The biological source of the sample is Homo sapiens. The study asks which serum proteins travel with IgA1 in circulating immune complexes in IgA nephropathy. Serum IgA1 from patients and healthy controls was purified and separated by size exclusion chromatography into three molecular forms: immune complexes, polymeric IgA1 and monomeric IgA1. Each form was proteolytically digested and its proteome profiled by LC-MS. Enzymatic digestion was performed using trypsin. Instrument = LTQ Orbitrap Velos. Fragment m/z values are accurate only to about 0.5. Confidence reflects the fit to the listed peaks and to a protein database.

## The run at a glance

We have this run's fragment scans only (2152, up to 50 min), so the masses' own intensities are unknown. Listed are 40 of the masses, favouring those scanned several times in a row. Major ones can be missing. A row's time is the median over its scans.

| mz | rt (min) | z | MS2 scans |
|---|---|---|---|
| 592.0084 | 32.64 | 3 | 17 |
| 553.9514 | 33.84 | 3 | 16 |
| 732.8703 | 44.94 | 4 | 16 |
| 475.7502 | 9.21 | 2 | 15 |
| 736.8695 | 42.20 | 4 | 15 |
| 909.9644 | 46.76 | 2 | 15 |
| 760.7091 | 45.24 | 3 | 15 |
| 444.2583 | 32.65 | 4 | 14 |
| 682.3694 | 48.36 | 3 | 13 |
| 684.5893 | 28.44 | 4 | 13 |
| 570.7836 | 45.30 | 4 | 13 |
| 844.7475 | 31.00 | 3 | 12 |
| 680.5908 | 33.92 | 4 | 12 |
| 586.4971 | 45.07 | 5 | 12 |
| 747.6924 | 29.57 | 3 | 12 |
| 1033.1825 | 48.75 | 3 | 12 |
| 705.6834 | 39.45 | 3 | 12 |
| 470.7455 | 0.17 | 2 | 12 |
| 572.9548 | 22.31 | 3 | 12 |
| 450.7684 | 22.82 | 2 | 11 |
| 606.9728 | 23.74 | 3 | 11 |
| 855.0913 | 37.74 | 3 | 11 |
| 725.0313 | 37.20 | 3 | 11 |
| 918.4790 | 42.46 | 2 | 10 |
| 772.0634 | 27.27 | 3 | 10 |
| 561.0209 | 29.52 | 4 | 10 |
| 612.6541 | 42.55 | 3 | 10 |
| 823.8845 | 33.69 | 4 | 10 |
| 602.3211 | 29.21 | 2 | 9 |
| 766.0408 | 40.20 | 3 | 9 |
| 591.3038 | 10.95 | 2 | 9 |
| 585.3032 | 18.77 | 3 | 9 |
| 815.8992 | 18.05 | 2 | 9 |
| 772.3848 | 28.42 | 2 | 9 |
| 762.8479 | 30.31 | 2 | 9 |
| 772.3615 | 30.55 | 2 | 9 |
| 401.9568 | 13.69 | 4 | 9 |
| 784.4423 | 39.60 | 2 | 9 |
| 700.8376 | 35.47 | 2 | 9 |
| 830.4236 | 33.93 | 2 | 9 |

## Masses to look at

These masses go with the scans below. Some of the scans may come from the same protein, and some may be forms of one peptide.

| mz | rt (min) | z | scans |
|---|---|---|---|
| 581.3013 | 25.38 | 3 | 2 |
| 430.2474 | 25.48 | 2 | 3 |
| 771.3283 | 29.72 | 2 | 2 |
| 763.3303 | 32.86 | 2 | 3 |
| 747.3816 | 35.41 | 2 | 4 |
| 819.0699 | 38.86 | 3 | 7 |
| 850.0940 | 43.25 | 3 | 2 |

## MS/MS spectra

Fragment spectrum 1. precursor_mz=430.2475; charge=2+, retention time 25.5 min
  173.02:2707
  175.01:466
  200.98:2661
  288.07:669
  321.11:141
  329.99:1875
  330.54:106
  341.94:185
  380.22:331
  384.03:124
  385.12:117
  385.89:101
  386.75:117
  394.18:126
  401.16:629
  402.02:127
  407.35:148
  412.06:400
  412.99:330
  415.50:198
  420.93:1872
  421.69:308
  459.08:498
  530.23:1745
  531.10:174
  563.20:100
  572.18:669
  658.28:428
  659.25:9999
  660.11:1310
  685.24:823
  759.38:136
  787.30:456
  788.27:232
Candidate: ISELIER
Match confidence: toss-up
Annotation:
  173.02:2707 <a2>
  175.01:466 <y1>
  200.98:2661 <b2>
  288.07:669 <unknown>
  321.11:141 <unknown>
  329.99:1875 <b3>
  330.54:106 <unknown>
  341.94:185 <unknown>
  380.22:331 <unknown>
  384.03:124 <unknown>
  385.12:117 <unknown>
  385.89:101 <unknown>
  386.75:117 <unknown>
  394.18:126 <unknown>
  401.16:629 <unknown>
  402.02:127 <unknown>
  407.35:148 <unknown>
  412.06:400 <unknown>
  412.99:330 <unknown>
  415.50:198 <unknown>
  420.93:1872 <parent-H2O++>
  421.69:308 <unknown>
  459.08:498 <unknown>
  530.23:1745 <y4>
  531.10:174 <y4 isotope>
  563.20:100 <unknown>
  572.18:669 <unknown>
  658.28:428 <unknown>
  659.25:9999 <y5>
  660.11:1310 <y5 isotope>
  685.24:823 <b6>
  759.38:136 <unknown>
  787.30:456 <unknown>
  788.27:232 <unknown>

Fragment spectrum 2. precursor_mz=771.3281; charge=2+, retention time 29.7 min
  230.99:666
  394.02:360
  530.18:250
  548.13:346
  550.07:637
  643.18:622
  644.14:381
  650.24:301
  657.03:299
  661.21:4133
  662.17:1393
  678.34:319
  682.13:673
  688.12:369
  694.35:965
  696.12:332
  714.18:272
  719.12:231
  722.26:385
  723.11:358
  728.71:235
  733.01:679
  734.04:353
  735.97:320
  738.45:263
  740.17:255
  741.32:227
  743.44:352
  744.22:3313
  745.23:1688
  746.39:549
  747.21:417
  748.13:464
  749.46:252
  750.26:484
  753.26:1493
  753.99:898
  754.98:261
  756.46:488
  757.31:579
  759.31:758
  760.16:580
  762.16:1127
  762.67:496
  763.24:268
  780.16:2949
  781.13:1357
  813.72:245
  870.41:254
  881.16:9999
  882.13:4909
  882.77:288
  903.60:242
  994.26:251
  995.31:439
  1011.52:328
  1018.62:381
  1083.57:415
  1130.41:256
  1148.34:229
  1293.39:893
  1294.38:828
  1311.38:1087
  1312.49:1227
Candidate: M(+15.99)VETALTPDACYPD
Match confidence: very likely
Source protein: Immunoglobulin J chain (JCHAIN, P01591)
Annotation:
  230.99:666 <y2>
  394.02:360 <y3>
  530.18:250 <b5-H2O>
  548.13:346 <b5>
  550.07:637 <y5-H2O>
  643.18:622 <b6-H2O>
  644.14:381 <unknown>
  650.24:301 <unknown>
  657.03:299 <unknown>
  661.21:4133 <b6>
  662.17:1393 <b6 isotope>
  678.34:319 <unknown>
  682.13:673 <unknown>
  688.12:369 <unknown>
  694.35:965 <unknown>
  696.12:332 <unknown>
  714.18:272 <unknown>
  719.12:231 <unknown>
  722.26:385 <unknown>
  723.11:358 <unknown>
  728.71:235 <unknown>
  733.01:679 <unknown>
  734.04:353 <unknown>
  735.97:320 <unknown>
  738.45:263 <unknown>
  740.17:255 <unknown>
  741.32:227 <unknown>
  743.44:352 <unknown>
  744.22:3313 <b7-H2O>
  745.23:1688 <b7-H2O isotope>
  746.39:549 <unknown>
  747.21:417 <unknown>
  748.13:464 <unknown>
  749.46:252 <unknown>
  750.26:484 <unknown>
  753.26:1493 <unknown>
  753.99:898 <unknown>
  754.98:261 <unknown>
  756.46:488 <unknown>
  757.31:579 <unknown>
  759.31:758 <unknown>
  760.16:580 <unknown>
  762.16:1127 <unknown>
  762.67:496 <unknown>
  763.24:268 <unknown>
  780.16:2949 <y7>
  781.13:1357 <y7 isotope>
  813.72:245 <unknown>
  870.41:254 <unknown>
  881.16:9999 <y8>
  882.13:4909 <y8 isotope>
  882.77:288 <unknown>
  903.60:242 <unknown>
  994.26:251 <y9>
  995.31:439 <unknown>
  1011.52:328 <unknown>
  1018.62:381 <unknown>
  1083.57:415 <unknown>
  1130.41:256 <b11-H2O>
  1148.34:229 <unknown>
  1293.39:893 <b12-H2O>
  1294.38:828 <b12-H2O isotope>
  1311.38:1087 <b12>
  1312.49:1227 <unknown>

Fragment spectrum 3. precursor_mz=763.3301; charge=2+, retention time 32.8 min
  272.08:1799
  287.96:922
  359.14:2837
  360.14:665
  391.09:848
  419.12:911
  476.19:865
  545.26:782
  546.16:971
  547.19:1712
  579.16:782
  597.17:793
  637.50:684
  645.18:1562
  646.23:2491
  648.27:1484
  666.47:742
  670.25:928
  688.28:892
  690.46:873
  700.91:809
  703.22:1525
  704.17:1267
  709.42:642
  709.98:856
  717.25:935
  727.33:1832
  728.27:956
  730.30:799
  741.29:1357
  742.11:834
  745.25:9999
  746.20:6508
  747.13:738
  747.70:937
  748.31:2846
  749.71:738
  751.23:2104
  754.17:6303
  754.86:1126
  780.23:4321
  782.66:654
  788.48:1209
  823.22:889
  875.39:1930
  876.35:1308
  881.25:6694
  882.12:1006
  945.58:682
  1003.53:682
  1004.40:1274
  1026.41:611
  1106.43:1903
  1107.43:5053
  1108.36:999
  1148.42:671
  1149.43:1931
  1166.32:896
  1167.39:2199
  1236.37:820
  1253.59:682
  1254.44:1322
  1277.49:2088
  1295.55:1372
Compared with scan 2, the neutral mass is about 16.00 Da lighter. Recurring here: that scan's y7 and y8. Moved by the same mass: that scan's b6 to 645.18.
Candidate: MVETALTPDACYPD
Match confidence: very likely
Source protein: Immunoglobulin J chain (JCHAIN, P01591)
Annotation:
  272.08:1799 <unknown>
  287.96:922 <unknown>
  359.14:2837 <unknown>
  360.14:665 <unknown>
  391.09:848 <unknown>
  419.12:911 <unknown>
  476.19:865 <unknown>
  545.26:782 <unknown>
  546.16:971 <unknown>
  547.19:1712 <unknown>
  579.16:782 <unknown>
  597.17:793 <unknown>
  637.50:684 <unknown>
  645.18:1562 <b6>
  646.23:2491 <unknown>
  648.27:1484 <unknown>
  666.47:742 <unknown>
  670.25:928 <unknown>
  688.28:892 <unknown>
  690.46:873 <unknown>
  700.91:809 <unknown>
  703.22:1525 <unknown>
  704.17:1267 <unknown>
  709.42:642 <unknown>
  709.98:856 <unknown>
  717.25:935 <unknown>
  727.33:1832 <unknown>
  728.27:956 <unknown>
  730.30:799 <unknown>
  741.29:1357 <unknown>
  742.11:834 <unknown>
  745.25:9999 <unknown>
  746.20:6508 <unknown>
  747.13:738 <unknown>
  747.70:937 <unknown>
  748.31:2846 <unknown>
  749.71:738 <unknown>
  751.23:2104 <unknown>
  754.17:6303 <parent-H2O++>
  754.86:1126 <unknown>
  780.23:4321 <y7>
  782.66:654 <unknown>
  788.48:1209 <unknown>
  823.22:889 <unknown>
  875.39:1930 <unknown>
  876.35:1308 <unknown>
  881.25:6694 <y8>
  882.12:1006 <y8 isotope>
  945.58:682 <unknown>
  1003.53:682 <unknown>
  1004.40:1274 <unknown>
  1026.41:611 <unknown>
  1106.43:1903 <unknown>
  1107.43:5053 <unknown>
  1108.36:999 <unknown>
  1148.42:671 <y11-H2O>
  1149.43:1931 <unknown>
  1166.32:896 <y11>
  1167.39:2199 <unknown>
  1236.37:820 <unknown>
  1253.59:682 <unknown>
  1254.44:1322 <unknown>
  1277.49:2088 <b12-H2O or y12-H2O>
  1295.55:1372 <y12 or b12>

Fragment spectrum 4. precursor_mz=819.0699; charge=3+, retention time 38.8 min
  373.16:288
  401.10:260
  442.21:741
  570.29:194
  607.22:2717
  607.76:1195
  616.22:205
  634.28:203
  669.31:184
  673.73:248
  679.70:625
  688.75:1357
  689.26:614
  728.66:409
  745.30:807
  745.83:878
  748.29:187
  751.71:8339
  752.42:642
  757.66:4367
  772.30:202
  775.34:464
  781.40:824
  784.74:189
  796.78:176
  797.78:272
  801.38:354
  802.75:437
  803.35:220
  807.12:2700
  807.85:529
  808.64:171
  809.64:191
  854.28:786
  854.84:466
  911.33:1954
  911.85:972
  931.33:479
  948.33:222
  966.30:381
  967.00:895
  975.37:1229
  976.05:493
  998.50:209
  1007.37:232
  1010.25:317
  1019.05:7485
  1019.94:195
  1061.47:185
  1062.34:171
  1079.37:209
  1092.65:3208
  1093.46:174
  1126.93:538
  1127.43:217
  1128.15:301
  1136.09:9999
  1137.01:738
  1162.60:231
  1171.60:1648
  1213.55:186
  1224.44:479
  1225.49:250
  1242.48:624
Candidate: IASFSQNCDIYPGKDFVQPPTK
Match confidence: near certain
Source protein: Kininogen-1 (KNG1, P01042)
Annotation:
  373.16:288 <unknown>
  401.10:260 <unknown>
  442.21:741 <y4>
  570.29:194 <unknown>
  607.22:2717 <y11++>
  607.76:1195 <unknown>
  616.22:205 <b6-H2O>
  634.28:203 <b6>
  669.31:184 <unknown>
  673.73:248 <unknown>
  679.70:625 <unknown>
  688.75:1357 <y12++>
  689.26:614 <unknown>
  728.66:409 <unknown>
  745.30:807 <unknown>
  745.83:878 <y13++>
  748.29:187 <unknown>
  751.71:8339 <unknown>
  752.42:642 <unknown>
  757.66:4367 <y20+++>
  772.30:202 <unknown>
  775.34:464 <unknown>
  781.40:824 <y21+++>
  784.74:189 <unknown>
  796.78:176 <unknown>
  797.78:272 <unknown>
  801.38:354 <unknown>
  802.75:437 <unknown>
  803.35:220 <unknown>
  807.12:2700 <unknown>
  807.85:529 <unknown>
  808.64:171 <unknown>
  809.64:191 <unknown>
  854.28:786 <unknown>
  854.84:466 <unknown>
  911.33:1954 <y16++>
  911.85:972 <unknown>
  931.33:479 <unknown>
  948.33:222 <b9-H2O>
  966.30:381 <b9>
  967.00:895 <unknown>
  975.37:1229 <y17++>
  976.05:493 <unknown>
  998.50:209 <unknown>
  1007.37:232 <unknown>
  1010.25:317 <unknown>
  1019.05:7485 <y18++>
  1019.94:195 <unknown>
  1061.47:185 <unknown>
  1062.34:171 <unknown>
  1079.37:209 <b10>
  1092.65:3208 <y19++>
  1093.46:174 <unknown>
  1126.93:538 <unknown>
  1127.43:217 <unknown>
  1128.15:301 <unknown>
  1136.09:9999 <y20++>
  1137.01:738 <unknown>
  1162.60:231 <unknown>
  1171.60:1648 <y21++>
  1213.55:186 <unknown>
  1224.44:479 <unknown>
  1225.49:250 <unknown>
  1242.48:624 <b11>

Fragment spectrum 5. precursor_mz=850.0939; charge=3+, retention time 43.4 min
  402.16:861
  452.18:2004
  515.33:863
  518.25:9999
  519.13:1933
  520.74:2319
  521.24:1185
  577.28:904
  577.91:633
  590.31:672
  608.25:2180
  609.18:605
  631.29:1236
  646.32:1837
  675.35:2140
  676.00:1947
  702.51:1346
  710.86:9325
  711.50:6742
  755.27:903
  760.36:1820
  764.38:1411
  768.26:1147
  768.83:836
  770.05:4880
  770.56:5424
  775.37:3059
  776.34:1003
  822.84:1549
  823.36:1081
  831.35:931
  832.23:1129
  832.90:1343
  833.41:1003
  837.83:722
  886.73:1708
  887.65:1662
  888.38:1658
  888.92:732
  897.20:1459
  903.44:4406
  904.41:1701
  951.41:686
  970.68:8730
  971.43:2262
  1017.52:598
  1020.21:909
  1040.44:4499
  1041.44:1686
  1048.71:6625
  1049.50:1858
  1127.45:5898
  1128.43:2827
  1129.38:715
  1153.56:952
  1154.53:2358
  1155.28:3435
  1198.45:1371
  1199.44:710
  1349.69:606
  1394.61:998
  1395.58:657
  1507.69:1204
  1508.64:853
Candidate: RSTATQMAPPGGPPAAPPGGRGHSHR
Match confidence: toss-up
Source protein: C-Jun-amino-terminal kinase-interacting protein 1 (MAPK8IP1, Q9UQF2), if the peptide is right
Annotation:
  402.16:861 <unknown>
  452.18:2004 <unknown>
  515.33:863 <unknown>
  518.25:9999 <y4-H2O>
  519.13:1933 <y4-H2O isotope>
  520.74:2319 <unknown>
  521.24:1185 <b10++>
  577.28:904 <unknown>
  577.91:633 <unknown>
  590.31:672 <unknown>
  608.25:2180 <unknown>
  609.18:605 <unknown>
  631.29:1236 <unknown>
  646.32:1837 <unknown>
  675.35:2140 <b14++>
  676.00:1947 <unknown>
  702.51:1346 <unknown>
  710.86:9325 <b15++>
  711.50:6742 <unknown>
  755.27:903 <unknown>
  760.36:1820 <unknown>
  764.38:1411 <unknown>
  768.26:1147 <unknown>
  768.83:836 <unknown>
  770.05:4880 <unknown>
  770.56:5424 <unknown>
  775.37:3059 <unknown>
  776.34:1003 <unknown>
  822.84:1549 <unknown>
  823.36:1081 <unknown>
  831.35:931 <unknown>
  832.23:1129 <unknown>
  832.90:1343 <unknown>
  833.41:1003 <unknown>
  837.83:722 <unknown>
  886.73:1708 <unknown>
  887.65:1662 <unknown>
  888.38:1658 <unknown>
  888.92:732 <unknown>
  897.20:1459 <unknown>
  903.44:4406 <unknown>
  904.41:1701 <unknown>
  951.41:686 <unknown>
  970.68:8730 <unknown>
  971.43:2262 <unknown>
  1017.52:598 <unknown>
  1020.21:909 <unknown>
  1040.44:4499 <unknown>
  1041.44:1686 <unknown>
  1048.71:6625 <unknown>
  1049.50:1858 <unknown>
  1127.45:5898 <unknown>
  1128.43:2827 <unknown>
  1129.38:715 <unknown>
  1153.56:952 <y24++>
  1154.53:2358 <unknown>
  1155.28:3435 <unknown>
  1198.45:1371 <unknown>
  1199.44:710 <unknown>
  1349.69:606 <b14>
  1394.61:998 <unknown>
  1395.58:657 <unknown>
  1507.69:1204 <y16>
  1508.64:853 <y16 isotope>

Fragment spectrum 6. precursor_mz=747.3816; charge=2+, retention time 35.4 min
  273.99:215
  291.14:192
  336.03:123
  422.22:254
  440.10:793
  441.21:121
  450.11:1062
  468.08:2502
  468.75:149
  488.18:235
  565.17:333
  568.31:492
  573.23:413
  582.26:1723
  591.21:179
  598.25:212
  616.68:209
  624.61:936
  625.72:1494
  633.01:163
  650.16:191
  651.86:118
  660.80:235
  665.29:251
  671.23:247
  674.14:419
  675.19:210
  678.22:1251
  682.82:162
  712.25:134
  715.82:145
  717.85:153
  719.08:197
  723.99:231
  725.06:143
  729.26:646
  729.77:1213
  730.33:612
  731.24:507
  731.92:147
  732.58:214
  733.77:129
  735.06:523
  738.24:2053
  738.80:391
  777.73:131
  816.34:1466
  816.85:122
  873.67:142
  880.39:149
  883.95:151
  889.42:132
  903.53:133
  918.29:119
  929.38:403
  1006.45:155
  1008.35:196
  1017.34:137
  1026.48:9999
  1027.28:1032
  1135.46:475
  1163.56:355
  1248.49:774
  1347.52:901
Candidate: GWSHPLPQCEIVK
Match confidence: near certain
Source protein: C4b-binding protein alpha chain (C4BPA, P04003)
Annotation:
  273.99:215 <unknown>
  291.14:192 <unknown>
  336.03:123 <unknown>
  422.22:254 <unknown>
  440.10:793 <a4>
  441.21:121 <unknown>
  450.11:1062 <b4-H2O>
  468.08:2502 <b4>
  468.75:149 <unknown>
  488.18:235 <y4>
  565.17:333 <b5>
  568.31:492 <b10++>
  573.23:413 <unknown>
  582.26:1723 <y10++>
  591.21:179 <y5>
  598.25:212 <unknown>
  616.68:209 <unknown>
  624.61:936 <b11++>
  625.72:1494 <y11++>
  633.01:163 <unknown>
  650.16:191 <unknown>
  651.86:118 <unknown>
  660.80:235 <unknown>
  665.29:251 <unknown>
  671.23:247 <unknown>
  674.14:419 <unknown>
  675.19:210 <unknown>
  678.22:1251 <b6>
  682.82:162 <unknown>
  712.25:134 <unknown>
  715.82:145 <unknown>
  717.85:153 <unknown>
  719.08:197 <unknown>
  723.99:231 <unknown>
  725.06:143 <unknown>
  729.26:646 <unknown>
  729.77:1213 <unknown>
  730.33:612 <unknown>
  731.24:507 <unknown>
  731.92:147 <unknown>
  732.58:214 <unknown>
  733.77:129 <unknown>
  735.06:523 <unknown>
  738.24:2053 <parent-H2O++>
  738.80:391 <unknown>
  777.73:131 <unknown>
  816.34:1466 <y7>
  816.85:122 <unknown>
  873.67:142 <unknown>
  880.39:149 <unknown>
  883.95:151 <unknown>
  889.42:132 <unknown>
  903.53:133 <unknown>
  918.29:119 <unknown>
  929.38:403 <y8>
  1006.45:155 <unknown>
  1008.35:196 <unknown>
  1017.34:137 <unknown>
  1026.48:9999 <y9>
  1027.28:1032 <unknown>
  1135.46:475 <b10>
  1163.56:355 <y10>
  1248.49:774 <b11>
  1347.52:901 <b12>

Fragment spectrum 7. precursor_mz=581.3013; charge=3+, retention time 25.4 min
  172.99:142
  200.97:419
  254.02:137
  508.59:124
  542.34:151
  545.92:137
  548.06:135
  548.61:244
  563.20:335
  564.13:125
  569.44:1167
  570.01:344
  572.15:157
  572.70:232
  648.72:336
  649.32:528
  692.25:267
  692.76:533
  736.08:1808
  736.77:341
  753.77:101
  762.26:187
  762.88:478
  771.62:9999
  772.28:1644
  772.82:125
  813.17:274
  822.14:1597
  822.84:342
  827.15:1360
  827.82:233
Candidate: VTASSPVAVLSGHSCAQK
Match confidence: very likely
Source protein: IgGFc-binding protein (FCGBP, Q9Y6R7)
Annotation:
  172.99:142 <unknown>
  200.97:419 <b2>
  254.02:137 <unknown>
  508.59:124 <unknown>
  542.34:151 <unknown>
  545.92:137 <unknown>
  548.06:135 <unknown>
  548.61:244 <y17+++>
  563.20:335 <unknown>
  564.13:125 <unknown>
  569.44:1167 <unknown>
  570.01:344 <unknown>
  572.15:157 <unknown>
  572.70:232 <unknown>
  648.72:336 <unknown>
  649.32:528 <y13++>
  692.25:267 <y14++>
  692.76:533 <unknown>
  736.08:1808 <y15++>
  736.77:341 <unknown>
  753.77:101 <unknown>
  762.26:187 <unknown>
  762.88:478 <unknown>
  771.62:9999 <y16++>
  772.28:1644 <unknown>
  772.82:125 <unknown>
  813.17:274 <unknown>
  822.14:1597 <y17++>
  822.84:342 <unknown>
  827.15:1360 <unknown>
  827.82:233 <unknown>

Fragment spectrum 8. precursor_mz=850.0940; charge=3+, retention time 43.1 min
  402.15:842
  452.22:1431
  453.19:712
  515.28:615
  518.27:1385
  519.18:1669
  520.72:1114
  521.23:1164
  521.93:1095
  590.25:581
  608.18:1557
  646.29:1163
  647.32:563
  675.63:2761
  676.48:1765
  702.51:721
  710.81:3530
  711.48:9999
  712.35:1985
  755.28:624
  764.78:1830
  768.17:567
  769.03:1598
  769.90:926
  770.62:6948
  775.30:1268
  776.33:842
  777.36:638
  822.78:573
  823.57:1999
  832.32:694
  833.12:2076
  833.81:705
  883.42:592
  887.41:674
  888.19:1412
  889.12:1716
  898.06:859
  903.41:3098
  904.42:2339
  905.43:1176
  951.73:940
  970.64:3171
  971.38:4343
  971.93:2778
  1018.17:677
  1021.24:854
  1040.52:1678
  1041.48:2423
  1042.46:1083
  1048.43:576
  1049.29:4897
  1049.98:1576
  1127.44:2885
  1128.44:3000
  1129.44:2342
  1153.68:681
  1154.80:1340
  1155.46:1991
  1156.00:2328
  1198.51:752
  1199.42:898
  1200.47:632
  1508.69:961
Candidate: RSTATQMAPPGGPPAAPPGGRGHSHR
Match confidence: toss-up
Source protein: C-Jun-amino-terminal kinase-interacting protein 1 (MAPK8IP1, Q9UQF2), if the peptide is right
Annotation:
  402.15:842 <unknown>
  452.22:1431 <unknown>
  453.19:712 <unknown>
  515.28:615 <unknown>
  518.27:1385 <y4-H2O>
  519.18:1669 <y4-NH3>
  520.72:1114 <unknown>
  521.23:1164 <b10++>
  521.93:1095 <unknown>
  590.25:581 <unknown>
  608.18:1557 <unknown>
  646.29:1163 <unknown>
  647.32:563 <unknown>
  675.63:2761 <b14++>
  676.48:1765 <unknown>
  702.51:721 <unknown>
  710.81:3530 <b15++>
  711.48:9999 <unknown>
  712.35:1985 <unknown>
  755.28:624 <unknown>
  764.78:1830 <unknown>
  768.17:567 <unknown>
  769.03:1598 <y24+++>
  769.90:926 <unknown>
  770.62:6948 <unknown>
  775.30:1268 <unknown>
  776.33:842 <unknown>
  777.36:638 <unknown>
  822.78:573 <unknown>
  823.57:1999 <unknown>
  832.32:694 <unknown>
  833.12:2076 <unknown>
  833.81:705 <unknown>
  883.42:592 <unknown>
  887.41:674 <y19++>
  888.19:1412 <unknown>
  889.12:1716 <unknown>
  898.06:859 <unknown>
  903.41:3098 <unknown>
  904.42:2339 <unknown>
  905.43:1176 <unknown>
  951.73:940 <unknown>
  970.64:3171 <unknown>
  971.38:4343 <unknown>
  971.93:2778 <unknown>
  1018.17:677 <unknown>
  1021.24:854 <unknown>
  1040.52:1678 <y10-NH3>
  1041.48:2423 <b10>
  1042.46:1083 <b10 isotope>
  1048.43:576 <unknown>
  1049.29:4897 <unknown>
  1049.98:1576 <unknown>
  1127.44:2885 <a12>
  1128.44:3000 <y11>
  1129.44:2342 <y11 isotope>
  1153.68:681 <unknown>
  1154.80:1340 <unknown>
  1155.46:1991 <b12>
  1156.00:2328 <unknown>
  1198.51:752 <unknown>
  1199.42:898 <y12>
  1200.47:632 <y12 isotope>
  1508.69:961 <unknown>

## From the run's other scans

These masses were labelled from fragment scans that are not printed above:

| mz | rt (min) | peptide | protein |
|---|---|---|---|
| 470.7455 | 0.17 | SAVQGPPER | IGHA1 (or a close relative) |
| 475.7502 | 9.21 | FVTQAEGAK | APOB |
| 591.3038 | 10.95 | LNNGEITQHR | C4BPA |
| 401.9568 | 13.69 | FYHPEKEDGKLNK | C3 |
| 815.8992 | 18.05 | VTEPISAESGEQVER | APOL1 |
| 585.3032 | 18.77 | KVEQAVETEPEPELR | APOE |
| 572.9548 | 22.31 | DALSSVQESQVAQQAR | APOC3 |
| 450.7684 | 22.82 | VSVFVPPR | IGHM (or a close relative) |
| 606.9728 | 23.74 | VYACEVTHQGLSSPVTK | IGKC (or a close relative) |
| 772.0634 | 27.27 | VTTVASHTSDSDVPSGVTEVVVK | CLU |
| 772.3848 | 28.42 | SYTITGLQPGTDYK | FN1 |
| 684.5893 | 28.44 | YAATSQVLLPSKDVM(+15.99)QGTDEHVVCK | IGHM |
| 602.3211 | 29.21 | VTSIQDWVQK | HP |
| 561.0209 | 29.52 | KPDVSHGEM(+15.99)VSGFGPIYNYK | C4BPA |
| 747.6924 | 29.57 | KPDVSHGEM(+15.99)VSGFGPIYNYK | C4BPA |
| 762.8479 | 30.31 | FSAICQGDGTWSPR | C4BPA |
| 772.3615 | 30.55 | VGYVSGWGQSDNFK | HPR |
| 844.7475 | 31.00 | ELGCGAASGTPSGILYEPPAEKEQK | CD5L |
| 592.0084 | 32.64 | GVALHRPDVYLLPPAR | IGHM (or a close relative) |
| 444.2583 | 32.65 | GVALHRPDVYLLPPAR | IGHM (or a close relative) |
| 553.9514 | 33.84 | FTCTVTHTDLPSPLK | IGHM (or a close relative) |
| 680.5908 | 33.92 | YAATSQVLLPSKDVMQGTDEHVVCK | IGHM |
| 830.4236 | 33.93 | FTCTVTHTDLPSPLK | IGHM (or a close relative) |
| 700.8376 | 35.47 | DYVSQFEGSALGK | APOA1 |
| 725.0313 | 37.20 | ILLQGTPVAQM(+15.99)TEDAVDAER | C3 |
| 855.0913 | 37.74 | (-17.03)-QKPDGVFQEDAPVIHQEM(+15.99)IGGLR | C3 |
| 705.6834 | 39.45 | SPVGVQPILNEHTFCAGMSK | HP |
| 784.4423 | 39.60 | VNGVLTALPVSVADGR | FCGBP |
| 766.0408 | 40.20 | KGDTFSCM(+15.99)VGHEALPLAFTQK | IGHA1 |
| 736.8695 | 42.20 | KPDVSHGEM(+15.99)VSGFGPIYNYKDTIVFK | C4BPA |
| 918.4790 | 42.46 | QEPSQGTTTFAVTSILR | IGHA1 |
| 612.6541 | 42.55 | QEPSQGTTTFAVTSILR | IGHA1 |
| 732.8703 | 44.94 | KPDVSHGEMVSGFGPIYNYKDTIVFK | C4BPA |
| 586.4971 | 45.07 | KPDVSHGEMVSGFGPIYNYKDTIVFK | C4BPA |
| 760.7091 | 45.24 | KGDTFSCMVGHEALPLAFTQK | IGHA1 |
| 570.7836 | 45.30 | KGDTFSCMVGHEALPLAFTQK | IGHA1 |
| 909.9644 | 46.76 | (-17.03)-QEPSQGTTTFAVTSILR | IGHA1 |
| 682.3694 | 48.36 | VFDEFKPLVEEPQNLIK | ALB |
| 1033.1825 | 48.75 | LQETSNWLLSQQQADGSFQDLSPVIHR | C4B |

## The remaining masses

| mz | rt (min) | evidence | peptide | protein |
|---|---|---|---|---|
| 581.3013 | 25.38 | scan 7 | VTASSPVAVLSGHSCAQK | FCGBP |
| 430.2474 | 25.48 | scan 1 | ISELIER (uncertain) | - |
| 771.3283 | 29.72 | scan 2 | M(+15.99)VETALTPDACYPD | JCHAIN |
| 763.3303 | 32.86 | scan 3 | MVETALTPDACYPD | JCHAIN |
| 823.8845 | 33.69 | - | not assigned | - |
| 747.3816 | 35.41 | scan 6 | GWSHPLPQCEIVK | C4BPA |
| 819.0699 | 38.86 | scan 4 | IASFSQNCDIYPGKDFVQPPTK | KNG1 |
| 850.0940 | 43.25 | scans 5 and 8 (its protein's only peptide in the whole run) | RSTATQMAPPGGPPAAPPGGRGHSHR (uncertain) | MAPK8IP1, if the peptide is right (rests on one peptide) |